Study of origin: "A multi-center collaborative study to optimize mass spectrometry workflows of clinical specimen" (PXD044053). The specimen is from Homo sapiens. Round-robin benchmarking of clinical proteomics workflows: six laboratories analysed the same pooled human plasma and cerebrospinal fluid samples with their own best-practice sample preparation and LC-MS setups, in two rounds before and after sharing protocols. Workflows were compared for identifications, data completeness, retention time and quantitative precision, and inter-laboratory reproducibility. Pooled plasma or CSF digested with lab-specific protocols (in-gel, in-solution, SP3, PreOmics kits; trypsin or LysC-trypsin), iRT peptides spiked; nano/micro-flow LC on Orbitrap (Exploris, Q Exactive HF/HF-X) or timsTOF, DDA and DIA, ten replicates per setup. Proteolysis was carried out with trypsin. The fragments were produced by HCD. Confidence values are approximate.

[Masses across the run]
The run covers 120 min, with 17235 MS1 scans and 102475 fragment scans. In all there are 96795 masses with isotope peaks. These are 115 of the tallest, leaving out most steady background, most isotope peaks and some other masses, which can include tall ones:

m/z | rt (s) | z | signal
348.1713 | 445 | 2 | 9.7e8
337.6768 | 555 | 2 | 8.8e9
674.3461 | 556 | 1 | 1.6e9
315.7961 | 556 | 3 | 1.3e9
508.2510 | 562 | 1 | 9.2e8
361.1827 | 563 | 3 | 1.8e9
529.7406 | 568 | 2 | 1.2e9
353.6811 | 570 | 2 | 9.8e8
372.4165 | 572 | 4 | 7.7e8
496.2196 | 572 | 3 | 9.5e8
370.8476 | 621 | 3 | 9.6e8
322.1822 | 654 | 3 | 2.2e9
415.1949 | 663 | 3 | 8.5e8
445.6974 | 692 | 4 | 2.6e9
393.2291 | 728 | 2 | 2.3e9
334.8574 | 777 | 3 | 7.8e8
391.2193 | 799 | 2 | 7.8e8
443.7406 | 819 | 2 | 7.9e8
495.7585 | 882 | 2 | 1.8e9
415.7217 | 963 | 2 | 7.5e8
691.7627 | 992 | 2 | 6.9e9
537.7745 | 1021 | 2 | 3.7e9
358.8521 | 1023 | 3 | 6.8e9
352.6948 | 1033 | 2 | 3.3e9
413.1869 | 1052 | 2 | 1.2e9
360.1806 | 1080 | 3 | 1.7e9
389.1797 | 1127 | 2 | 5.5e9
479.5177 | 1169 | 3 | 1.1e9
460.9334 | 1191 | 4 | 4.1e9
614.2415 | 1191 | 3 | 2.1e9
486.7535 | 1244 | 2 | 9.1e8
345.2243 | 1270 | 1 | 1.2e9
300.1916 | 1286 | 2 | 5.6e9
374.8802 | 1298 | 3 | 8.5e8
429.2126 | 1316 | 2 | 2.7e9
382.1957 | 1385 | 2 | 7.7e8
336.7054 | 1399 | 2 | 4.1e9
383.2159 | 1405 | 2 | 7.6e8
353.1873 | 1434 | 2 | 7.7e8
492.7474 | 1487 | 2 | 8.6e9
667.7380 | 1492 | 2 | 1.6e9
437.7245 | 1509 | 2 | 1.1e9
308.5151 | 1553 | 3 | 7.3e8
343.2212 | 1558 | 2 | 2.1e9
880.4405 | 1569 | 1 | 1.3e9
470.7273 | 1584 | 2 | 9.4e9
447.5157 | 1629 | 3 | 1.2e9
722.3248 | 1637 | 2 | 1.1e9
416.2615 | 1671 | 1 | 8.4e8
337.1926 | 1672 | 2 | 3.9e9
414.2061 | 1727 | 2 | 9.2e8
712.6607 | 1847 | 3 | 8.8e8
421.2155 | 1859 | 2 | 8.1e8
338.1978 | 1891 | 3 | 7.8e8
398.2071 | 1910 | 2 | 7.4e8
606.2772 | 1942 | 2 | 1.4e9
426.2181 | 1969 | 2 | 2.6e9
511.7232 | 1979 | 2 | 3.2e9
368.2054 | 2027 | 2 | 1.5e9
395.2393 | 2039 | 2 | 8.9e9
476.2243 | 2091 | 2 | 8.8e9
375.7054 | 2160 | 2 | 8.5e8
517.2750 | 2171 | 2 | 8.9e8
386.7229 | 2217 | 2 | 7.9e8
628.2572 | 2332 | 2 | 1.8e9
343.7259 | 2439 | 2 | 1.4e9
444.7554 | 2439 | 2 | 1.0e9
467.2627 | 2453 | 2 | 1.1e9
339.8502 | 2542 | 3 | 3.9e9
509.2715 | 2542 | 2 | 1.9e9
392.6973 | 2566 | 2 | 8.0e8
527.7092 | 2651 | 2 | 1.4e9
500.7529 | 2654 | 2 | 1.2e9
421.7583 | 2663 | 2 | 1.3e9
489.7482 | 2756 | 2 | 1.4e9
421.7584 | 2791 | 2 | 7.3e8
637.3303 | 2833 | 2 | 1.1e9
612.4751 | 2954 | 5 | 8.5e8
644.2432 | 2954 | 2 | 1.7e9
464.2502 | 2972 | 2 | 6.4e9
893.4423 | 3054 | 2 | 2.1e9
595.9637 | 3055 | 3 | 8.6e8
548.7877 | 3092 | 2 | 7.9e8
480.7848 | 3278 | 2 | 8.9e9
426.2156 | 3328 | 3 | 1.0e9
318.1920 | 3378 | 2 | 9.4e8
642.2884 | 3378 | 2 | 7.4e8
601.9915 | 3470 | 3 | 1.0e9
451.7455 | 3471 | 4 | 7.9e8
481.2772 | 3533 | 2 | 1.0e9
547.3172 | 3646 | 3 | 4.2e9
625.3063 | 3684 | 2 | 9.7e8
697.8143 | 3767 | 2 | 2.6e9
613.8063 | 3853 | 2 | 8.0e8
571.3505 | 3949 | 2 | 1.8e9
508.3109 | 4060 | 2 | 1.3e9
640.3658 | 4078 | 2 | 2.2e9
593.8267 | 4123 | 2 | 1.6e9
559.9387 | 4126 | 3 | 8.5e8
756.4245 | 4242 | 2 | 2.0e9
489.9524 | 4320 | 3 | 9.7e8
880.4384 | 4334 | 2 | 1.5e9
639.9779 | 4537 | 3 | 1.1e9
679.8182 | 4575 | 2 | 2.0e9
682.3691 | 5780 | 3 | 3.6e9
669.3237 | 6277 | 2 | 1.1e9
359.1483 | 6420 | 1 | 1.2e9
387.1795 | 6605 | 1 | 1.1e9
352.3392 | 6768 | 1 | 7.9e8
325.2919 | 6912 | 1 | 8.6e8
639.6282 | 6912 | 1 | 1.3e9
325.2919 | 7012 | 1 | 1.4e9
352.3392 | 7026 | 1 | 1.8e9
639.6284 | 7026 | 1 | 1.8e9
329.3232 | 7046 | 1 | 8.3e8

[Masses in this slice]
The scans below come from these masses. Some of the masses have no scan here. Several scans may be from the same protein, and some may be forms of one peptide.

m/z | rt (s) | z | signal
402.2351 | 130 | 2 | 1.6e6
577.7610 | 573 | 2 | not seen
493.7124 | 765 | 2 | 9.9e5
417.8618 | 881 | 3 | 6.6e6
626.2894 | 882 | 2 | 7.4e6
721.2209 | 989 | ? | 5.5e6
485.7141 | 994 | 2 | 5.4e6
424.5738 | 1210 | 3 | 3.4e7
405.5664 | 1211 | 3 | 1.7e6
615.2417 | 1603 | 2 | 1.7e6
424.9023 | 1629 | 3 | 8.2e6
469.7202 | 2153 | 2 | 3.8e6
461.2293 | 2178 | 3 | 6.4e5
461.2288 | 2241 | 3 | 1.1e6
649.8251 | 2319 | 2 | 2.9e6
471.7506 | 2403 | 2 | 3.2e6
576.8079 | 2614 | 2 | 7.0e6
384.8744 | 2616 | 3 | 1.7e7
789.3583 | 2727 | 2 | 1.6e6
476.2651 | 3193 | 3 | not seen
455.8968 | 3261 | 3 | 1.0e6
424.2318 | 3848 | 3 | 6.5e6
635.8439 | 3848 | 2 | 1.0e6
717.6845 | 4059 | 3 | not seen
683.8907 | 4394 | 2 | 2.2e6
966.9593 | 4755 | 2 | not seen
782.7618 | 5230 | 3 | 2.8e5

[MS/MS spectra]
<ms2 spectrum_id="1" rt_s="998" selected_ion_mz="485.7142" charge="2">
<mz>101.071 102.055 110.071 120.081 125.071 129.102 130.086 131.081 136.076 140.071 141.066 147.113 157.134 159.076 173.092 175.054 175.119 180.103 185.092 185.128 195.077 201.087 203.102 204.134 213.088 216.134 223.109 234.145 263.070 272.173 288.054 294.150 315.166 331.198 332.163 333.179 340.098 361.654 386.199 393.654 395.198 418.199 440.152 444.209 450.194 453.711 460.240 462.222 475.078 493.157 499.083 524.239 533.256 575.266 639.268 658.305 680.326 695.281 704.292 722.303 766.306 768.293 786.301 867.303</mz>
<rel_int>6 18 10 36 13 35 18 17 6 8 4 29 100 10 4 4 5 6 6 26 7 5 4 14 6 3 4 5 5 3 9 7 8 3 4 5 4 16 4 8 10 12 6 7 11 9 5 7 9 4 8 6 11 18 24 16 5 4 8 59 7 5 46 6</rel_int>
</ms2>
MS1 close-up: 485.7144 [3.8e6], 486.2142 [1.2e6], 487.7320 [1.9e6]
Annotation: y1+ +K at 147.113, y2+ +M(ox) at 294.150, y3+ +T at 395.198, y4+ +E at 524.239, y5+ +D at 639.268, y6+ +M(ox) at 786.301, y6++ at 393.654, y7++ +L at 450.194, b2+ +AL at 185.128, b3+ +M(ox) at 332.163, y1-H2O+ at 129.102, y1-NH3+ at 130.086, y3-CH4SO+ at 331.198, y4-CH4SO+ at 460.240, y5-CH4SO+ at 575.266, y6-CH4SO+ at 722.303, y6-H2O+ at 768.293, y6-CH4SO++ at 361.654, y7-CH4SO++ at 418.199, a2+ at 157.134, int(M(ox)DET) at 493.157, immonium E at 102.055
Hits:
  ALM(ox)DETM(ox)K | 0.99
Source protein: Apolipoprotein E (APOE, P02649)

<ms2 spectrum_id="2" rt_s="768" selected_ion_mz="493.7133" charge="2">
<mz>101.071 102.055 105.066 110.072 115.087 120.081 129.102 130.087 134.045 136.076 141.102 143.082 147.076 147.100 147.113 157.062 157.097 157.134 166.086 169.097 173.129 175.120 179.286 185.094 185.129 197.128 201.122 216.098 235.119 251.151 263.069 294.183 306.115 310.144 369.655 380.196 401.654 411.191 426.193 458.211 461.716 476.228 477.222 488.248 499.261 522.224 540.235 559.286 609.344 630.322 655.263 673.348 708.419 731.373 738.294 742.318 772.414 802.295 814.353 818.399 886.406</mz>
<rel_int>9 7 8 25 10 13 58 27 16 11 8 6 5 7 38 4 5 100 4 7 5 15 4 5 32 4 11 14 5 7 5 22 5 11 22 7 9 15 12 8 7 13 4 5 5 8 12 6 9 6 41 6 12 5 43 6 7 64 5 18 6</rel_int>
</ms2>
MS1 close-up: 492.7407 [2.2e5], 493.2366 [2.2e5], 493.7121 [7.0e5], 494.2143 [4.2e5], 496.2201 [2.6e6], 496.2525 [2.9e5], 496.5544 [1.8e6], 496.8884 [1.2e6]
Compared with scan 1, the neutral mass is about 16.00 Da heavier. Shared peaks include that scan's b2+ and y1+. Moved by the same mass: scan 1's y2+ to 310.144, y3+ to 411.191, y4+ to 540.235, y5+ to 655.263, y6+ to 802.295.
Annotation: y1+ +K at 147.113, y2+ +M(diox) at 310.144, y3+ +T at 411.191, y4+ +E at 540.235, y5+ +D at 655.263, y6+ +M(ox) at 802.295, y6++ at 401.654, b2+ +AL at 185.129, y1-H2O+ at 129.102, y1-NH3+ at 130.087, y4-H2O+ at 522.224, y6-CH4SO++ at 369.655, a2+ at 157.134, p-CH4SO++ at 461.716, int(M(ox)D) at 263.069, immonium E at 102.055
Hits:
  ALM(ox)DETM(diox)K | 0.90
Source protein: Apolipoprotein E (APOE, P02649)

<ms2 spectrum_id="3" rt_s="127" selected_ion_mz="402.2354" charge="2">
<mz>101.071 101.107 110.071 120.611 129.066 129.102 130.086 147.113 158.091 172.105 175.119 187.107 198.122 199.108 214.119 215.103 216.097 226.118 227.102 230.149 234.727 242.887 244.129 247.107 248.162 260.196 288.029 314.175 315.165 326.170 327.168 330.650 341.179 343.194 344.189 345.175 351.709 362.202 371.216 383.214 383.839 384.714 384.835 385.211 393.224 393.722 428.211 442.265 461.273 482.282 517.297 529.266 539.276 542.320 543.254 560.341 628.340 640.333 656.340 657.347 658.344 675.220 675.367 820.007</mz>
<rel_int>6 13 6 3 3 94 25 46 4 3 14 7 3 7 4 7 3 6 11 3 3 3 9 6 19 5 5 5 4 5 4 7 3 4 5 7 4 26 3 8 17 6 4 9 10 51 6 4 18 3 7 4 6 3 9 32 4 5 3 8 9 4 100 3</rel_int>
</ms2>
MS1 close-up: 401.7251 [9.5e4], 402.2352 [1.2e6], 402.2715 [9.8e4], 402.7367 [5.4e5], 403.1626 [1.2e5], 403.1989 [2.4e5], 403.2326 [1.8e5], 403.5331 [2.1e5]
Annotation: y1+ +K at 147.113, y2+ +T at 248.162, y3+ +N at 362.202, y4+ +V at 461.273, y5+ +V at 560.341, y6+ +D at 675.367, b2+ +KD at 244.129, b3+ +V at 343.194, b4+ +V at 442.265, b6+ +NT at 657.347, y1-H2O+ at 129.102, y1-NH3+ at 130.086, y2-H2O+ at 230.149, y3-H2O+ at 344.189, y3-NH3+ at 345.175, y6-NH3+ at 658.344, b2-H2O+ at 226.118, b2-NH3+ at 227.102, b3-NH3+ at 326.170, b5-NH3+ at 539.276, b6-NH3+ at 640.333, a1+ at 101.107, p-H2O++ at 393.224, p-NH3++ at 393.722, int(DV-CO) at 187.107, int(VN) at 214.119, int(DV) at 215.103, int(NT) at 216.097, int(VNT) at 315.165, int(DVVN) at 428.211
Hits:
  KDVVNTK | 0.99
Source protein: Tetranectin (CLEC3B, P05452)

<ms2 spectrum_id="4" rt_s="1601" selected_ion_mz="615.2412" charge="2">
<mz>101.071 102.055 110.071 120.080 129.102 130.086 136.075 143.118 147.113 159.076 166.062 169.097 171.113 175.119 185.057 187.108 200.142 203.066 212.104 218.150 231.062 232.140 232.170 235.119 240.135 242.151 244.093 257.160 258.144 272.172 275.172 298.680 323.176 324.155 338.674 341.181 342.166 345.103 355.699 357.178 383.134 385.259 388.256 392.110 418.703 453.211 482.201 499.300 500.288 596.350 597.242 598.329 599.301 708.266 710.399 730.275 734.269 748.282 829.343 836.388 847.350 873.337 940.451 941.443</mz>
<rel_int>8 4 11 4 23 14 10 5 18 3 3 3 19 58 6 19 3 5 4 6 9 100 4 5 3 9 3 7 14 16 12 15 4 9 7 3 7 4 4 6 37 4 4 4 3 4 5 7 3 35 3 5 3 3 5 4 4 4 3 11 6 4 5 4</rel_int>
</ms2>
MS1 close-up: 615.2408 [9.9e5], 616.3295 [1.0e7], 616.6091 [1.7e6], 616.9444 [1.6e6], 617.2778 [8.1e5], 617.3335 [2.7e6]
Annotation: y1+ +R at 175.119, y2+ +G at 232.140, y3+ +C(triox) at 383.134, y4+ +V at 482.201, b2+ +LG at 171.113, b3+ +A at 242.151, b4+ +D at 357.178, b7+ +M(ox)ED at 748.282, b8+ +V at 847.350, y6-H2O+ at 708.266, b7-H2O+ at 730.275, b8-H2O+ at 829.343, a2+ at 143.118, int(GAD) at 244.093, int(DM(ox)E) at 392.110, immonium E at 102.055
Hits:
  LGADM(ox)EDVC(triox)GR | 0.90
Source protein: Apolipoprotein E (APOE, P02649)

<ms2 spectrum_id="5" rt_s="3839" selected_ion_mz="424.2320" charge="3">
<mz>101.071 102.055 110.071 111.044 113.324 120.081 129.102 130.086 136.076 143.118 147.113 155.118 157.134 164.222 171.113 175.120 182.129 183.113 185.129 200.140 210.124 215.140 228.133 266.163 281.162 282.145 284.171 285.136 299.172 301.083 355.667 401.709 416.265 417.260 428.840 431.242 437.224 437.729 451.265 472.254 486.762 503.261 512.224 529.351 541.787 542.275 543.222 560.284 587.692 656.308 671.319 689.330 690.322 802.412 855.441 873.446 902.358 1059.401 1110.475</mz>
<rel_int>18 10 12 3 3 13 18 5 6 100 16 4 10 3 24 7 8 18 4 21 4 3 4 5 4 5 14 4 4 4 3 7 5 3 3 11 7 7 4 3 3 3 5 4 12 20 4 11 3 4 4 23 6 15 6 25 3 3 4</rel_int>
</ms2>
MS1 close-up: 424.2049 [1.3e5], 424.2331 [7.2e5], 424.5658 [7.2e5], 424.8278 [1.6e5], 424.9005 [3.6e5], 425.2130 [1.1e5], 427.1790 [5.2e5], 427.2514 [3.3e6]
Annotation: y1+ +K at 147.113, y2+ +H at 284.171, y3+ +F at 431.242, y4+ +E at 560.284, y5+ +E at 689.330, y6+ +L at 802.412, y6++ at 401.709, y7+ +A at 873.446, y7++ at 437.224, y8++ +V at 486.762, b2+ +GL at 171.113, b3+ +Q at 299.172, y1-H2O+ at 129.102, y1-NH3+ at 130.086, y2-H2O+ at 266.163, y4-H2O+ at 542.275, y5-H2O+ at 671.319, y7-H2O+ at 855.441, y9-H2O++ at 541.787, b3-H2O+ at 281.162, b3-NH3+ at 282.145, b5-H2O+ at 451.265, a2+ at 143.118, int(AL-CO) at 157.134, int(AL) at 185.129, int(QV-CO) at 200.140, int(QV) at 228.133, int(FH) at 285.136, int(EEFH) at 543.222, immonium Q at 101.071, immonium E at 102.055, immonium H at 110.071, immonium F at 120.081, y7++ M+1 at 437.729
Hits:
  GLQVALEEFHK | 0.99
Source protein: Retinoic acid receptor responder protein 2 (RARRES2, Q99969)

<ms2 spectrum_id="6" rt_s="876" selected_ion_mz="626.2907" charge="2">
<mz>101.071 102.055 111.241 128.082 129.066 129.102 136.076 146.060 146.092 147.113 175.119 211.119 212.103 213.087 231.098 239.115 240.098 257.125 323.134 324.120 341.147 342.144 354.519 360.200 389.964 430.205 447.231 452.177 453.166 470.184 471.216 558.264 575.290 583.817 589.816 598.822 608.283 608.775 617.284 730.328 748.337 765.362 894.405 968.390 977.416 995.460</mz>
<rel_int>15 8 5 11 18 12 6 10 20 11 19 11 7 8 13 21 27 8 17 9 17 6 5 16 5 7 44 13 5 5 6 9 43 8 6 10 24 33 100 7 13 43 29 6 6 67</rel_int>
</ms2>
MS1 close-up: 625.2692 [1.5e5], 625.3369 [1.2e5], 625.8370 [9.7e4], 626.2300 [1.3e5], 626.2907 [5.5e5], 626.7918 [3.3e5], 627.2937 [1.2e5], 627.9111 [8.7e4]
Annotation: y1+ +R at 175.119, y3+ +GQ at 360.200, y4+ +S at 447.231, y5+ +Q at 575.290, y6+ +W(kyn) at 765.362, y7+ +E at 894.405, y8+ +T at 995.460, b2+ +QQ at 257.125, y4-NH3+ at 430.205, y5-NH3+ at 558.264, y6-NH3+ at 748.337, b2-H2O+ at 239.115, b2-NH3+ at 240.098, b3-NH3+ at 341.147, b4-NH3+ at 470.184, a1+ at 101.071, p-H2O++ at 617.284, int(TE-H2O) at 213.087, int(TE) at 231.098, immonium E at 102.055
Hits:
  QQTEW(kyn)QSGQR | 0.90
Source protein: Apolipoprotein E (APOE, P02649)

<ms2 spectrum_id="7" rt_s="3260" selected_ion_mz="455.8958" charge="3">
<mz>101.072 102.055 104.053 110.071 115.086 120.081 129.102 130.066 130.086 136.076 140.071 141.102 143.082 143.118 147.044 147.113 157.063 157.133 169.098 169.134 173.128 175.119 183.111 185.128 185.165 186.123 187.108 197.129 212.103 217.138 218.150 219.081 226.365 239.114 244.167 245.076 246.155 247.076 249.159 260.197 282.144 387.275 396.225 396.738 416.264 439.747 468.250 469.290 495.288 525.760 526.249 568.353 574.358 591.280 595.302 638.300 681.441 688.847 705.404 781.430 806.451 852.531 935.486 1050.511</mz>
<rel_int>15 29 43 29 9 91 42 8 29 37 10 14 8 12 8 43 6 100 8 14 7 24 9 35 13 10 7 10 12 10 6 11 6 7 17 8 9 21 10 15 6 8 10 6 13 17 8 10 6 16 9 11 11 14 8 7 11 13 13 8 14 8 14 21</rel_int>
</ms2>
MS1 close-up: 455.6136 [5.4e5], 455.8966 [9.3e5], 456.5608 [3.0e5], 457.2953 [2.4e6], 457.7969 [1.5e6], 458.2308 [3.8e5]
Compared with scan 1, the neutral mass is about 395.25 Da heavier. Shared peaks include scan 1's b2+ and y1+. Shifted by that mass, divided by the ion's charge: scan 1's y6++ to 591.280 (y9++ here).
Annotation: y1+ +K at 147.113, y2+ +L at 260.197, y4+ +K(cam)E at 574.358, y6+ +TM at 806.451, y7+ +E at 935.486, y7++ at 468.250, y8+ +D at 1050.511, y8++ at 525.760, y9++ +M at 591.280, b2+ +AL at 185.128, y1-H2O+ at 129.102, y1-NH3+ at 130.086, a2+ at 157.133, immonium E at 102.055, immonium M at 104.053
Hits:
  ALMDETMK(cam)ELK | 0.70
  ALMDETMKE(cam)LK | 0.05
  something unlisted | 0.25
Source protein: Apolipoprotein E (APOE, P02649), if the peptide is right

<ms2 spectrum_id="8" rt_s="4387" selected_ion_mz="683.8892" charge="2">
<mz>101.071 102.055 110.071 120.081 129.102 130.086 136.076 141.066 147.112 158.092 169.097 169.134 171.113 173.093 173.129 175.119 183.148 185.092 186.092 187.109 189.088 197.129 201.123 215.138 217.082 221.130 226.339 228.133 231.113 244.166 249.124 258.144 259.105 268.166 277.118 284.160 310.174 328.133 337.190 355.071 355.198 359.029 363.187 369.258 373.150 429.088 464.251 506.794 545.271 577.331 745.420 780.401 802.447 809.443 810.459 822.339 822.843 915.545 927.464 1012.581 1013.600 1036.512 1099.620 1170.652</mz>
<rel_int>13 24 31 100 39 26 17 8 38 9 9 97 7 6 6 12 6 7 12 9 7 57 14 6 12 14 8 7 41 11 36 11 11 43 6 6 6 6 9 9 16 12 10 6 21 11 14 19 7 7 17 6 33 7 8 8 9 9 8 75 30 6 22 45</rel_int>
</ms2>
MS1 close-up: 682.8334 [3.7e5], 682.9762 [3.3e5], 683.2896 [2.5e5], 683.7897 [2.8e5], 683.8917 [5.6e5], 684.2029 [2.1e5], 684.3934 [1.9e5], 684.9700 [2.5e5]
Annotation: y1+ +K at 147.112, y2+ +P at 244.166, y4+ +YG at 464.251, y5+ +L at 577.331, y7+ +PA at 745.420, y8+ +G at 802.447, y10+ +PL at 1012.581, y10++ at 506.794, y11+ +S at 1099.620, y12+ +A at 1170.652, b2+ +PV at 197.129, b3+ +A at 268.166, b4+ +S at 355.198, y1-H2O+ at 129.102, y1-NH3+ at 130.086, y3-NH3+ at 284.160, b4-H2O+ at 337.190, a2+ at 169.134, int(PA) at 169.097, int(VA) at 171.113, int(SP) at 185.092, int(VAS) at 258.144, immonium Y at 136.076
Hits:
  PVASPLGPALYGPK | 0.99
Source protein: Proline-rich transmembrane protein 3 (PRRT3, Q5FWE3)

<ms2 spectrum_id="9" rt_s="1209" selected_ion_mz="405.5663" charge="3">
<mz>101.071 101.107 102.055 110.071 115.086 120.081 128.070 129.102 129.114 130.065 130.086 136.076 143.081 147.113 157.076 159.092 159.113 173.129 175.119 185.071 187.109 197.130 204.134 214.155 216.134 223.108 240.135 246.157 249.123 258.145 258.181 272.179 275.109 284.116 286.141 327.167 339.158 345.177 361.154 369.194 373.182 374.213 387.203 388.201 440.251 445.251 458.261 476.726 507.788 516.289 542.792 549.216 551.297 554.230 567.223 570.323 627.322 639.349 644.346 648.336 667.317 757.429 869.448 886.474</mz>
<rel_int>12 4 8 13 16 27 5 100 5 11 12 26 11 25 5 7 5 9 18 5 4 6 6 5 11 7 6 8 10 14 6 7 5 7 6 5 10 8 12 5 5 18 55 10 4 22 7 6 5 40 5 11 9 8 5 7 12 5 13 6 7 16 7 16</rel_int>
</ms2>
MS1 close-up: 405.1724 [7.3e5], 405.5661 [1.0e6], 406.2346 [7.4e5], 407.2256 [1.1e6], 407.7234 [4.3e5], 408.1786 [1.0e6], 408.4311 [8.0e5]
Annotation: y1+ +R at 175.119, y2+ +A at 246.157, y3+ +Q at 374.213, y4+ +A at 445.251, y5+ +A at 516.289, y6+ +Q at 644.346, y7+ +L at 757.429, y8+ +E at 886.474, y9++ +K at 507.788, b4+ at 458.261, y6-NH3+ at 627.322, y8-NH3+ at 869.448, y10-NH3++ at 542.792, b4-H2O+ at 440.251, a2+ at 173.129, int(SKE-H2O) at 327.167, int(SKE) at 345.177, immonium Q at 101.071, immonium K at 101.107, immonium E at 102.055, immonium R at 129.114
Hits:
  LSKELQAAQAR | 0.99
Source protein: Apolipoprotein E (APOE, P02649)

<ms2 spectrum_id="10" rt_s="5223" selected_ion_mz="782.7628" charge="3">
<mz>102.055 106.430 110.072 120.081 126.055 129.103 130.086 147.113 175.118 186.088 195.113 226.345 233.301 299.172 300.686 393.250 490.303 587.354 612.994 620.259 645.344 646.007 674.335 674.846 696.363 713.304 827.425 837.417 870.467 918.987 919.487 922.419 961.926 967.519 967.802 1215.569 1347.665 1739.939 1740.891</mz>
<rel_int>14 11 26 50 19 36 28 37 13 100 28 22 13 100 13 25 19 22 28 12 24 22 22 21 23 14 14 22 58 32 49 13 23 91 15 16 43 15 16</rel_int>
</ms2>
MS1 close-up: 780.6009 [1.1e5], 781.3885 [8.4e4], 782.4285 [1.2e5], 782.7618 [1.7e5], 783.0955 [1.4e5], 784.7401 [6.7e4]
Annotation: y1+ +R at 175.118, y7+ at 837.417, y13+ at 1347.665, y13++ at 674.335, y17+ at 1739.939, y17++ at 870.467, y18++ +P at 918.987, y19++ +P at 967.519, b2+ +GQ at 186.088, b3+ +L at 299.172, int(PP) at 195.113, int(PPVV) at 393.250, int(PPPVV) at 490.303, int(PPPPVV) at 587.354, immonium E at 102.055, immonium H at 110.072, y18++ M+1 at 919.487
Hits:
  GQLLPPPPVVPAAAEAPDHAELR isolated at M+1 | 0.90
Source protein: MAM domain-containing glycosylphosphatidylinositol anchor protein 1 (MDGA1, Q8NFP4)

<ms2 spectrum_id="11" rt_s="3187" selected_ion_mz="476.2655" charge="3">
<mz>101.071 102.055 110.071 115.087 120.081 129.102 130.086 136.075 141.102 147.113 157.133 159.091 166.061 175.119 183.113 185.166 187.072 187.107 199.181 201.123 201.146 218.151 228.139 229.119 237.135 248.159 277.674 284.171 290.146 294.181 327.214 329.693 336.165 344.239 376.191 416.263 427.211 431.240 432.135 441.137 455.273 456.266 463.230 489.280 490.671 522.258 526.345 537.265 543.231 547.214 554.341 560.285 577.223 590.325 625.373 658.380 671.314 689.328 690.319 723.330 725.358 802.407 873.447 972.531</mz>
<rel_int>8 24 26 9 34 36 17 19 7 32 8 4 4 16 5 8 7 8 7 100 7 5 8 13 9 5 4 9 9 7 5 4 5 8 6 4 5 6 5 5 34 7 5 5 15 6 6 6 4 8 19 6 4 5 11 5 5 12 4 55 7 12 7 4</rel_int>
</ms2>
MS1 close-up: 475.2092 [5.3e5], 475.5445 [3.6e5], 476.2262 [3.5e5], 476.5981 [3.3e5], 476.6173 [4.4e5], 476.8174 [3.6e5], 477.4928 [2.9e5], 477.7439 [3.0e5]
Relative to scan 5, the neutral mass is about 156.10 Da heavier. Shared peaks include that scan's y1+, y2+, y3+, y4+, y5+, y6+ and y7+. Shifted by that mass: that scan's b2+ to 327.214 (b3+ here), b3+ to 455.273 (b4+ here).
Annotation: y1+ +K at 147.113, y2+ +H at 284.171, y3+ +F at 431.240, y4+ +E at 560.285, y5+ +E at 689.328, y6+ +L at 802.407, y7+ +A at 873.447, b3+ +RGL at 327.214, b4+ +Q at 455.273, b4++ at 228.139, b5+ +V at 554.341, b5++ at 277.674, b6+ +A at 625.373, y1-H2O+ at 129.102, y1-NH3+ at 130.086, y5-H2O+ at 671.314, y5-H2O++ at 336.165, a5+ at 526.345, immonium Q at 101.071, immonium E at 102.055, immonium H at 110.071, immonium F at 120.081
Hits:
  RGLQVALEEFHK | 0.99
Source protein: Retinoic acid receptor responder protein 2 (RARRES2, Q99969)

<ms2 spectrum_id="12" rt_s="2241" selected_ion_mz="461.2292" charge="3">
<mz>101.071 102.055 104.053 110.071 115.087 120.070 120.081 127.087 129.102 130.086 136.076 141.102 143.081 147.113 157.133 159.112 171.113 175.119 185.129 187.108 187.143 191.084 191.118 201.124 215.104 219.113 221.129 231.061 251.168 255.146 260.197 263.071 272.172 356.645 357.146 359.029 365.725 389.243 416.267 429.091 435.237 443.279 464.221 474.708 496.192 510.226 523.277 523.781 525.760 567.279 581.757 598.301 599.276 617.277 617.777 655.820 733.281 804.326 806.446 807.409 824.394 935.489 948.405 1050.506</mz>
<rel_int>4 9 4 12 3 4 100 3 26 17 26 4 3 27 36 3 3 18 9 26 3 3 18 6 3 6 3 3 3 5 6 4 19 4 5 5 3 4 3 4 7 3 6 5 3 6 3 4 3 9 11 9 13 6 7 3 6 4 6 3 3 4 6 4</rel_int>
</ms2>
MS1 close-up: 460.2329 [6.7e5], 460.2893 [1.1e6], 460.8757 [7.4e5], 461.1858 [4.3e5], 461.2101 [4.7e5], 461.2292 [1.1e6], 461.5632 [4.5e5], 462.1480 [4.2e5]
Against scan 1, this peptide measures about 411.25 Da heavier. The peaks in common include scan 1's b2+ and y1+. Shifted by that mass, divided by the ion's charge: scan 1's y3+ to 806.446 (y6+ here), y4+ to 935.489 (y7+ here), y5+ to 1050.506 (y8+ here), y6++ to 599.276 (y9++ here), y7++ to 655.820 (y10++ here).
Annotation: y1+ +K at 147.113, y2+ +L at 260.197, y3+ +E at 389.243, y6+ +TMK(cam) at 806.446, y7+ +E at 935.489, y8+ +D at 1050.506, y8++ at 525.760, y9++ +M(ox) at 599.276, y10++ +L at 655.820, b2+ +AL at 185.129, y1-H2O+ at 129.102, y1-NH3+ at 130.086, y9-CH4SO++ at 567.279, a2+ at 157.133, immonium E at 102.055, immonium M at 104.053
Hits:
  ALM(ox)DETMK(cam)ELK | 0.65
  ALM(ox)DETM(cam)KELK | 0.05
  something unlisted | 0.30
Source protein: Apolipoprotein E (APOE, P02649), if the peptide is right

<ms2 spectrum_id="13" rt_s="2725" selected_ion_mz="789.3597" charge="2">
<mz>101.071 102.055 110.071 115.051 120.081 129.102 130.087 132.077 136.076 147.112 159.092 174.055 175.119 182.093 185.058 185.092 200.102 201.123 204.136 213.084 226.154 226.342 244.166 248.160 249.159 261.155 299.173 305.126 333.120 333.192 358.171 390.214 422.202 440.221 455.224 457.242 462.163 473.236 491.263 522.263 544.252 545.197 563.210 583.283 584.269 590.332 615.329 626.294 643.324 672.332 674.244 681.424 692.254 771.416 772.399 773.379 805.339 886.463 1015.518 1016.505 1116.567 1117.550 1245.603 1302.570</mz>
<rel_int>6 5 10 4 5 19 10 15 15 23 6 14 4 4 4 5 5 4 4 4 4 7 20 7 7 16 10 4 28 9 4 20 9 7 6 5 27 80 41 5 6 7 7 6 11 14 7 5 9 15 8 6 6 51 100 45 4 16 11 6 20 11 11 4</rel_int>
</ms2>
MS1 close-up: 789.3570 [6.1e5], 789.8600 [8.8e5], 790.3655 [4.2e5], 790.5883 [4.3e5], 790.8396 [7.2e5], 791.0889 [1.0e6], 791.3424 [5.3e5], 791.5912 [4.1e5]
Annotation: y1+ +K at 147.112, y2+ +G at 204.136, y3+ +G at 261.155, y5+ +PD at 473.236, y7+ +AQ at 672.332, y8+ +T at 773.379, y9+ +I at 886.463, y10+ +E at 1015.518, y11+ +T at 1116.567, y12+ +E at 1245.603, b2+ +NW(diox) at 333.120, b3+ +E at 462.163, b4+ +T at 563.210, b5+ +E at 692.254, b6+ +I at 805.339, y1-H2O+ at 129.102, y1-NH3+ at 130.087, y4-H2O+ at 358.171, y5-H2O+ at 455.224, y6-H2O+ at 583.283, y6-NH3+ at 584.269, b4-H2O+ at 545.197, b5-H2O+ at 674.244, a2+ at 305.126, int(GG) at 115.051, int(AQ) at 200.102, immonium Q at 101.071, immonium E at 102.055, immonium W at 159.092
Hits:
  NW(diox)ETEITAQPDGGK | 0.90
Source protein: Tetranectin (CLEC3B, P05452)

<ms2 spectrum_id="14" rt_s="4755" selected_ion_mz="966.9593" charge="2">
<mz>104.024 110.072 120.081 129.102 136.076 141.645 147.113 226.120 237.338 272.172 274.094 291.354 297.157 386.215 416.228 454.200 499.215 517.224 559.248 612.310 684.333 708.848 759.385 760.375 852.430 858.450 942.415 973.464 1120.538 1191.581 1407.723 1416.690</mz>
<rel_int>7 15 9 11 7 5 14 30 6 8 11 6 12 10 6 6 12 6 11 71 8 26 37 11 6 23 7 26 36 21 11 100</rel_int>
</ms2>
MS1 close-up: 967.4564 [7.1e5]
Annotation: y2+ +PR at 272.172, y3+ +N at 386.215, y5+ +PE at 612.310, y6+ +F at 759.385, y7+ +V at 858.450, y8+ +D at 973.464, y9+ +F at 1120.538, y10+ +A at 1191.581, y12+ +PQ at 1416.690, y12++ at 708.848, b6+ at 517.224, b3-H2O+ at 226.120, b6-H2O+ at 499.215, int(PQA) at 297.157, int(PQAFD) at 559.248, immonium F at 120.081
Hits:
  GSVGSEPQAFDVFPENPR | 0.99
Source protein: Proline-rich transmembrane protein 3 (PRRT3, Q5FWE3)

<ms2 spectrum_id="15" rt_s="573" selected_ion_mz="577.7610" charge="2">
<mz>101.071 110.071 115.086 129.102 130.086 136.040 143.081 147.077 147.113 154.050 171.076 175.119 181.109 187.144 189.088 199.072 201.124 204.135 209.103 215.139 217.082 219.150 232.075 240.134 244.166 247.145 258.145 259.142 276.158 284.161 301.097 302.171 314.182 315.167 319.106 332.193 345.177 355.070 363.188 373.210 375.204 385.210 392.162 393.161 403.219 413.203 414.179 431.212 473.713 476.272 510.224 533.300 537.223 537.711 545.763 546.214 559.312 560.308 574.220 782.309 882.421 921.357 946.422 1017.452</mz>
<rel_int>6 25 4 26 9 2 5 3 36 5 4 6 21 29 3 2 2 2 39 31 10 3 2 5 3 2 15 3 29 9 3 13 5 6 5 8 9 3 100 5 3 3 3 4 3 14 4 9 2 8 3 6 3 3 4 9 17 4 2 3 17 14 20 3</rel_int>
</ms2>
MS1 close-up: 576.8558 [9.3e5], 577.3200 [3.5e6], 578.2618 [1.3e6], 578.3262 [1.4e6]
Annotation: y1+ +K at 147.113, y2+ +E at 276.158, y3+ +P at 373.210, y8+ at 946.422, y8++ at 473.713, y9+ +A at 1017.452, b2+ +HA at 209.103, b7+ at 782.309, y1-H2O+ at 129.102, y1-NH3+ at 130.086, y2-H2O+ at 258.145, y8-CH4SO+ at 882.421, a2+ at 181.109, p-CH4SO++ at 545.763, int(APA) at 240.134, int(PAEEM(ox)) at 574.220, immonium H at 110.071
Hits:
  HAPAEEM(ox)PEK | 0.85
  HAP(ox)AEEMPEK | 0.10
Source protein: Proline-rich transmembrane protein 3 (PRRT3, Q5FWE3)

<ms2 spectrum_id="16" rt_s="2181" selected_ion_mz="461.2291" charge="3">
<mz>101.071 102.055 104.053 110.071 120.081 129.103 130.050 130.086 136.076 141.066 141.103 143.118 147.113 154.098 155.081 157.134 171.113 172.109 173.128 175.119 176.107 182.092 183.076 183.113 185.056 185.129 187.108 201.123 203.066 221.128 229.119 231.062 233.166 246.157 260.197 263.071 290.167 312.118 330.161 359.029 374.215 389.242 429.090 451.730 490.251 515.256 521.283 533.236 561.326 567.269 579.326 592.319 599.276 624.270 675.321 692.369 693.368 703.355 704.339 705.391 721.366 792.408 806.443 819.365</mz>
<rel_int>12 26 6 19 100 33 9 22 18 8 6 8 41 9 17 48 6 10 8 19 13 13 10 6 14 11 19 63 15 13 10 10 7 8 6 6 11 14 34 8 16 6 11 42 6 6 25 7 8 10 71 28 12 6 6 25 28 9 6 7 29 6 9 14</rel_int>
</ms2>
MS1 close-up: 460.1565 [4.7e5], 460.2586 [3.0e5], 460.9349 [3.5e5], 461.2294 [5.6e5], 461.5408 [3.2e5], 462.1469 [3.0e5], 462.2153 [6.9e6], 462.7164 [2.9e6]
Compared with scan 1, the neutral mass is about 411.25 Da heavier. Recurring here: scan 1's b2+ and y1+. Moved by the same mass, divided by the ion's charge: scan 1's y2+ to 705.391 (y5+ here), y3+ to 806.443 (y6+ here), y6++ to 599.276 (y9++ here).
Annotation: y1+ +K at 147.113, y2+ +L at 260.197, y3+ +E at 389.242, y5+ +MK(cam) at 705.391, y6+ +T at 806.443, y9++ +M(ox)DE at 599.276, b2+ +AL at 185.129, y1-H2O+ at 129.103, y1-NH3+ at 130.086, a2+ at 157.134, immonium E at 102.055, immonium M at 104.053
Hits:
  ALM(ox)DETMK(cam)ELK | 0.70
  something unlisted | 0.30
Source protein: Apolipoprotein E (APOE, P02649), if the peptide is right

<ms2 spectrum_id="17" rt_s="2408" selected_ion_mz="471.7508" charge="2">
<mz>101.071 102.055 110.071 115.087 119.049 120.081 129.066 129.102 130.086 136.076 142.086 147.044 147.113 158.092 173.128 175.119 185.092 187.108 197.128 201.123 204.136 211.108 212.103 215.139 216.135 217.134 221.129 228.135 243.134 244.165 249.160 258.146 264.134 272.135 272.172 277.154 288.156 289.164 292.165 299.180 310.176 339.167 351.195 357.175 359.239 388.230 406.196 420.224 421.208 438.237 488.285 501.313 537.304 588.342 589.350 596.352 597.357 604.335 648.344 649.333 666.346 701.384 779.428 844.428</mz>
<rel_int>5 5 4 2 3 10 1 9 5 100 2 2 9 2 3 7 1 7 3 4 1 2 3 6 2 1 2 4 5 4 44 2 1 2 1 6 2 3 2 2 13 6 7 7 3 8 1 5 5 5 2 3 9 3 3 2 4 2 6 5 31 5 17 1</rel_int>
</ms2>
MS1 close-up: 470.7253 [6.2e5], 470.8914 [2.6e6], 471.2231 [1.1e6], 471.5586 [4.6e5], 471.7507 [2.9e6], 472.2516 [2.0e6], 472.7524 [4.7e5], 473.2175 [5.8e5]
Annotation: y1+ +K at 147.113, y2+ +Y at 310.176, y3+ +Q at 438.237, y4+ +V at 537.304, y5+ +E at 666.346, y6+ +L at 779.428, b2+ +YL at 277.154, b3+ +E at 406.196, y1-H2O+ at 129.102, y1-NH3+ at 130.086, y2-H2O+ at 292.165, y3-H2O+ at 420.224, y3-NH3+ at 421.208, a2+ at 249.160, int(LE-CO) at 215.139, int(VQ) at 228.135, int(LE) at 243.134, int(EVQ-H2O) at 339.167, int(EVQ) at 357.175, immonium Q at 101.071, immonium E at 102.055, immonium Y at 136.076
Hits:
  YLEVQYK | 0.99
Source protein: Cell adhesion molecule 1 (CADM1, Q9BY67)

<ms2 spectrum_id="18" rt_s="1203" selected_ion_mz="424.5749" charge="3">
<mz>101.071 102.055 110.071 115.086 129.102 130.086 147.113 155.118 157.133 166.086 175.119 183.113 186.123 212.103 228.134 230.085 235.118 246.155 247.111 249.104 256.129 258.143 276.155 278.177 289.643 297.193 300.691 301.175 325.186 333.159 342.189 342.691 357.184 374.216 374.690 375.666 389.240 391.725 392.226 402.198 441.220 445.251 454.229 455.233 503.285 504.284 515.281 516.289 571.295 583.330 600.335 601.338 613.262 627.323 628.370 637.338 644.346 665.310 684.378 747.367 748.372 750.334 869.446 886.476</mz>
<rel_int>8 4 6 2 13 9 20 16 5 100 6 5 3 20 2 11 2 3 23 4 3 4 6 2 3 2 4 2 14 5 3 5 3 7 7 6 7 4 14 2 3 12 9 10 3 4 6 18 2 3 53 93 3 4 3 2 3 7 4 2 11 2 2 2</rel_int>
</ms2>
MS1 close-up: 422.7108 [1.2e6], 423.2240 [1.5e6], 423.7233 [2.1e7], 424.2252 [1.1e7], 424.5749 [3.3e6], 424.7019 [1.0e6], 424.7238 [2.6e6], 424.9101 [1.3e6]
Annotation: y1+ +R at 175.119, y2+ +A at 246.155, y3+ +Q at 374.216, y4+ +A at 445.251, y5+ +A at 516.289, y6+ +Q at 644.346, y8+ +EL at 886.476, b4+ at 515.281, b4++ at 258.143, b5+ +L at 628.370, y3-NH3+ at 357.184, y6-NH3+ at 627.323, y8-NH3+ at 869.446, y10-NH3++ at 571.295, b2-H2O+ at 183.113, immonium Q at 101.071, immonium E at 102.055
Hits:
  LSK(cam)ELQAAQAR | 0.30
  (cam)-LSKELQAAQAR | 0.05
  something unlisted | 0.65
Source protein: Apolipoprotein E (APOE, P02649), if the peptide is right

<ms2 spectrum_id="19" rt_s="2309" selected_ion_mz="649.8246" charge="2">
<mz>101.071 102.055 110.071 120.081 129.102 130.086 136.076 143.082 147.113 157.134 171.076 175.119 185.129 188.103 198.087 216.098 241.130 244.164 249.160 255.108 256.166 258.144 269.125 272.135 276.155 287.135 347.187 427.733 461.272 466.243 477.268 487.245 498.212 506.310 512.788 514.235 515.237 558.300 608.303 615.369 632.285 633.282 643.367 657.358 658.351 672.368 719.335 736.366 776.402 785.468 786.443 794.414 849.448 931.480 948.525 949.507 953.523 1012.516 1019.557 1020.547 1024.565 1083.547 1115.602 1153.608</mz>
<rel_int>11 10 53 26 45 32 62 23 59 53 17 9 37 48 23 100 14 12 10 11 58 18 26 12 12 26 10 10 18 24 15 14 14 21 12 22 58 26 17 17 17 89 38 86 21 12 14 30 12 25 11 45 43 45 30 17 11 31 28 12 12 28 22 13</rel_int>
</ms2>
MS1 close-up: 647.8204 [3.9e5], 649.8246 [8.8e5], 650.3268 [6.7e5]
Annotation: y1+ +K at 147.113, y4+ +NSL at 461.272, y5+ +M(ox) at 608.303, y6+ +Q at 736.366, y7+ +L at 849.448, y8+ +Y at 1012.516, y9+ +A at 1083.547, b2+ +NT at 216.098, b3+ +A at 287.135, y1-H2O+ at 129.102, y1-NH3+ at 130.086, y6-CH4SO+ at 672.368, y6-NH3+ at 719.335, y9-CH4SO+ at 1019.557, b2-H2O+ at 198.087, b3-H2O+ at 269.125, a2+ at 188.103, immonium Q at 101.071, immonium Y at 136.076
Hits:
  NTAYLQM(ox)NSLK | 0.99
Source protein: Immunoglobulin heavy variable 3-73 (IGHV3-73, A0A0B4J1V6)

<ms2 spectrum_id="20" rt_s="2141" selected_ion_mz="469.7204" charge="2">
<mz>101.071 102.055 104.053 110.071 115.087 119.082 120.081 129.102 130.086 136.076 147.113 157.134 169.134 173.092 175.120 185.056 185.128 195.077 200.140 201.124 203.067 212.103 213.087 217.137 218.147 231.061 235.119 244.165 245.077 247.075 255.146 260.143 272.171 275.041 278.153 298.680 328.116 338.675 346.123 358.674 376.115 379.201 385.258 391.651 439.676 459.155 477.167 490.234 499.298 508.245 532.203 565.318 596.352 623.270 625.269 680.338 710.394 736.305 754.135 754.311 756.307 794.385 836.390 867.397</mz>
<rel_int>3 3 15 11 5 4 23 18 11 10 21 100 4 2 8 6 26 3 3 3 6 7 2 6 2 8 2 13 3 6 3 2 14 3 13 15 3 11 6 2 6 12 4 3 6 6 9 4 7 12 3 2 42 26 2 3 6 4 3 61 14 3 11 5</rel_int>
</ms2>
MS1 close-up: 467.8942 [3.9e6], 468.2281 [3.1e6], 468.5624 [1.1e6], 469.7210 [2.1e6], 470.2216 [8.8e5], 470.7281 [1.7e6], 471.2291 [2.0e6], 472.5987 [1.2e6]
Against scan 1, the neutral mass is about 31.99 Da lighter. The peaks in common include scan 1's b2+ and y1+. Shifted by that mass: that scan's y6+ to 754.311.
Annotation: y1+ +K at 147.113, y2+ +M at 278.153, y3+ +T at 379.201, y4+ +E at 508.245, y5+ +D at 623.270, y6+ +M at 754.311, y7+ +L at 867.397, b2+ +AL at 185.128, y1-H2O+ at 129.102, y1-NH3+ at 130.086, y2-H2O+ at 260.143, y4-H2O+ at 490.234, y6-H2O+ at 736.305, a2+ at 157.134, int(DE) at 245.077, int(MD) at 247.075, int(DET-H2O) at 328.116, int(DET) at 346.123, int(MDE) at 376.115, int(MDET) at 477.167, immonium E at 102.055, immonium M at 104.053
Hits:
  ALMDETMK | 0.99
Source protein: Apolipoprotein E (APOE, P02649)

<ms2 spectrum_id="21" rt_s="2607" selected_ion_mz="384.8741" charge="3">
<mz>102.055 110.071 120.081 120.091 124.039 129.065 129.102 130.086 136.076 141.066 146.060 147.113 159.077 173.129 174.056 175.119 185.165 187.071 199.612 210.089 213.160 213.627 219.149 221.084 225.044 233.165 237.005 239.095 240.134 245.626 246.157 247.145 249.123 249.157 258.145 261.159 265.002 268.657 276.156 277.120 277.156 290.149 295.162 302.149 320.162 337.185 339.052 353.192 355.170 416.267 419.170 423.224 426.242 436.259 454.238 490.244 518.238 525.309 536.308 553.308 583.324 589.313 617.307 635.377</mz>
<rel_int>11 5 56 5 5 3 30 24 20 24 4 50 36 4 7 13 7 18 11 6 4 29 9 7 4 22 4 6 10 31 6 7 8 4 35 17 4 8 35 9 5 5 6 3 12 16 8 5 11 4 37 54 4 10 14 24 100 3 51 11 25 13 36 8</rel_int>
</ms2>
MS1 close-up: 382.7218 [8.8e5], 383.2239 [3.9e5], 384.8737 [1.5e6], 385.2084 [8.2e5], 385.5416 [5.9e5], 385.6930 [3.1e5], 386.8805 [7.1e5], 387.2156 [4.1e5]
Annotation: y1+ +K at 147.113, y2+ +E at 276.156, y3+ +F at 423.224, y4+ +L at 536.308, y4++ at 268.657, y5+ +V at 635.377, b3+ +M(ox)RD at 419.170, b3++ at 210.089, b4+ +V at 518.238, b5+ +V at 617.307, y1-H2O+ at 129.102, y1-NH3+ at 130.086, y2-H2O+ at 258.145, b3-CH4SO+ at 355.170, b4-CH4SO+ at 454.238, b5-CH4SO+ at 553.308, a4+ at 490.244, a5+ at 589.313, int(VL-CO) at 185.165, int(VL) at 213.160, int(LF-CO) at 233.165, int(FE-CO) at 249.123, int(LF) at 261.159, int(FE) at 277.120, immonium E at 102.055, immonium F at 120.081
Hits:
  M(ox)RDVVLFEK | 0.99
Source protein: Plasminogen (PLG, P00747) (or a close relative)

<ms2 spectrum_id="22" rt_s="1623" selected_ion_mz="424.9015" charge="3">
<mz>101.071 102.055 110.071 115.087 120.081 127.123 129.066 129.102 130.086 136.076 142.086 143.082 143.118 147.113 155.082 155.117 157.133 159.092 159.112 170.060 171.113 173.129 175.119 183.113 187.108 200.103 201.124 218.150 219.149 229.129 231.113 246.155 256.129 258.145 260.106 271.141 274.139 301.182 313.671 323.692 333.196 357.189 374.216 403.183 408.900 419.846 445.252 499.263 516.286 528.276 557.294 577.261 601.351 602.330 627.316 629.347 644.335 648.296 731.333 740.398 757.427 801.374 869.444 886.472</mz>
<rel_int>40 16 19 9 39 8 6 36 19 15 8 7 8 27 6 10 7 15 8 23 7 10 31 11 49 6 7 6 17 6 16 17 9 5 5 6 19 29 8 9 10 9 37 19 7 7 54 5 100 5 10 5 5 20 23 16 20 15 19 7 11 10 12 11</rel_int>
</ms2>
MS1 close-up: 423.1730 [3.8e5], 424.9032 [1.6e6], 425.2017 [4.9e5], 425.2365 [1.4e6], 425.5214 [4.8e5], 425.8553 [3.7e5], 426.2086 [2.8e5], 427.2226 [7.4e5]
Against scan 9, the neutral mass is about 58.01 Da heavier. The peaks in common include scan 9's y1+, y2+, y3+, y4+, y5+, y6+, y7+ and y8+.
Annotation: y1+ +R at 175.119, y2+ +A at 246.155, y3+ +Q at 374.216, y4+ +A at 445.252, y5+ +A at 516.286, y6+ +Q at 644.335, y7+ +L at 757.427, y8+ +E at 886.472, b2+ +LS at 201.124, b5+ +K(cm)EL at 629.347, y2-NH3+ at 229.129, y3-NH3+ at 357.189, y5-NH3+ at 499.263, y6-NH3+ at 627.316, y7-NH3+ at 740.398, y8-NH3+ at 869.444, y9-NH3++ at 528.276, b2-H2O+ at 183.113, a2+ at 173.129, a5+ at 601.351, int(QAA) at 271.141, int(SK(cm)E) at 403.183, int(K(cm)ELQ) at 557.294, immonium Q at 101.071, immonium E at 102.055
Hits:
  LSK(cm)ELQAAQAR | 0.75
  something unlisted | 0.25
Source protein: Apolipoprotein E (APOE, P02649), if the peptide is right

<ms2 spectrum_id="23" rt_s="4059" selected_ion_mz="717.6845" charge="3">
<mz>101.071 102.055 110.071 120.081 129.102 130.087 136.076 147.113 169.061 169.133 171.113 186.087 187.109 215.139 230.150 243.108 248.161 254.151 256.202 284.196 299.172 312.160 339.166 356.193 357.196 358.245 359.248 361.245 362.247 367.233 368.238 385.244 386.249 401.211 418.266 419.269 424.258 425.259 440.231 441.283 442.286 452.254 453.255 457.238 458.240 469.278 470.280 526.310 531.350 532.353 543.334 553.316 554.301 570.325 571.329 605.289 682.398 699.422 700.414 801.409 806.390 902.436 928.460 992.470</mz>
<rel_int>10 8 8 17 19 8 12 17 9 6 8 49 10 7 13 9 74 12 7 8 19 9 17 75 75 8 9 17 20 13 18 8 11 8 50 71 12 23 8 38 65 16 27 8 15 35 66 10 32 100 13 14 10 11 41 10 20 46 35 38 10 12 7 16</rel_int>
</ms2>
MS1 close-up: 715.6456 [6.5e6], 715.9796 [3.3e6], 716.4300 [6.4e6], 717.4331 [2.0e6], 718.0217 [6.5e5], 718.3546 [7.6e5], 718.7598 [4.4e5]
Annotation: y5+ at 605.289, y7+ +PV at 801.409, y7++ at 401.211, immonium Q at 101.071, immonium E at 102.055, immonium Y at 136.076
Hits:
  AYK(cm)SELEEQLTPVAEETR | 0.20
  GGAGPPPC(cam)AC(cam)RTFFRVC(cam)LK | 0.10
  something unlisted | 0.70
Source protein: Apolipoprotein E (APOE, P02649), if the peptide is right

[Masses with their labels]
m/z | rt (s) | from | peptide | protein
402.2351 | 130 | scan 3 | KDVVNTK | CLEC3B
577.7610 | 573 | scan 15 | HAPAEEM(ox)PEK (site uncertain) | PRRT3
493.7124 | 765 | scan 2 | ALM(ox)DETM(diox)K | APOE
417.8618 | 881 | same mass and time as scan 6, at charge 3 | QQTEW(kyn)QSGQR | APOE
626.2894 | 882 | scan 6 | QQTEW(kyn)QSGQR | APOE
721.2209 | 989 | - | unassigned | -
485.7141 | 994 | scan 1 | ALM(ox)DETM(ox)K | APOE
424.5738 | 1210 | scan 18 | LSK(cam)ELQAAQAR (only a guess) | APOE, if the peptide is right
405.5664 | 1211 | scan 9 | LSKELQAAQAR | APOE
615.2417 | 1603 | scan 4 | LGADM(ox)EDVC(triox)GR | APOE
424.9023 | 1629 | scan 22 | LSK(cm)ELQAAQAR (uncertain) | APOE, if the peptide is right
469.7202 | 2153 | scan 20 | ALMDETMK | APOE
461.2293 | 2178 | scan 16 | ALM(ox)DETMK(cam)ELK (uncertain) | APOE, if the peptide is right
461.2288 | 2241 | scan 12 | ALM(ox)DETMK(cam)ELK (uncertain) | APOE, if the peptide is right
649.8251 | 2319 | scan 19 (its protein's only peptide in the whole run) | NTAYLQM(ox)NSLK | IGHV3-73 (rests on one peptide)
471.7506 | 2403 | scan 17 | YLEVQYK | CADM1
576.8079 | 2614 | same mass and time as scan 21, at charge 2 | M(ox)RDVVLFEK | PLG (or a close relative)
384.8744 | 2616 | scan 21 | M(ox)RDVVLFEK | PLG (or a close relative)
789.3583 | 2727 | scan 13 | NW(diox)ETEITAQPDGGK | CLEC3B
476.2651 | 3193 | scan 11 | RGLQVALEEFHK | RARRES2
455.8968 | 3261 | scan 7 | ALMDETMK(cam)ELK (uncertain) | APOE, if the peptide is right
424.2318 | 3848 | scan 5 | GLQVALEEFHK | RARRES2
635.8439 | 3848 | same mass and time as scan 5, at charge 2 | GLQVALEEFHK | RARRES2
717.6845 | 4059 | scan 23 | AYK(cm)SELEEQLTPVAEETR (only a guess) | APOE, if the peptide is right
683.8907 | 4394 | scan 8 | PVASPLGPALYGPK | PRRT3
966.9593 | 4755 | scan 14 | GSVGSEPQAFDVFPENPR | PRRT3
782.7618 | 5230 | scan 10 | GQLLPPPPVVPAAAEAPDHAELR isolated at M+1 | MDGA1

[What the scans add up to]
- Scans 1, 2, 4, 6, 9 and 20: 4 peptides of Apolipoprotein E (APOE, P02649). These scans cover residues 34-43, 80-87 and 111-132 of its 317 residues. Scans 7, 12, 16, 18, 22 and 23 may belong here too.
- Scans 3 and 13: 2 peptides of Tetranectin (CLEC3B, P05452). These scans cover residues 36-42 and 156-169 of its 202 residues.
- Scans 5 and 11: 2 peptides of Retinoic acid receptor responder protein 2 (RARRES2, Q99969). These scans cover residues 28-39 of its 163 residues.
- Scans 8, 14 and 15: 3 peptides of Proline-rich transmembrane protein 3 (PRRT3, Q5FWE3). These scans cover residues 49-66 and 77-100 of its 981 residues.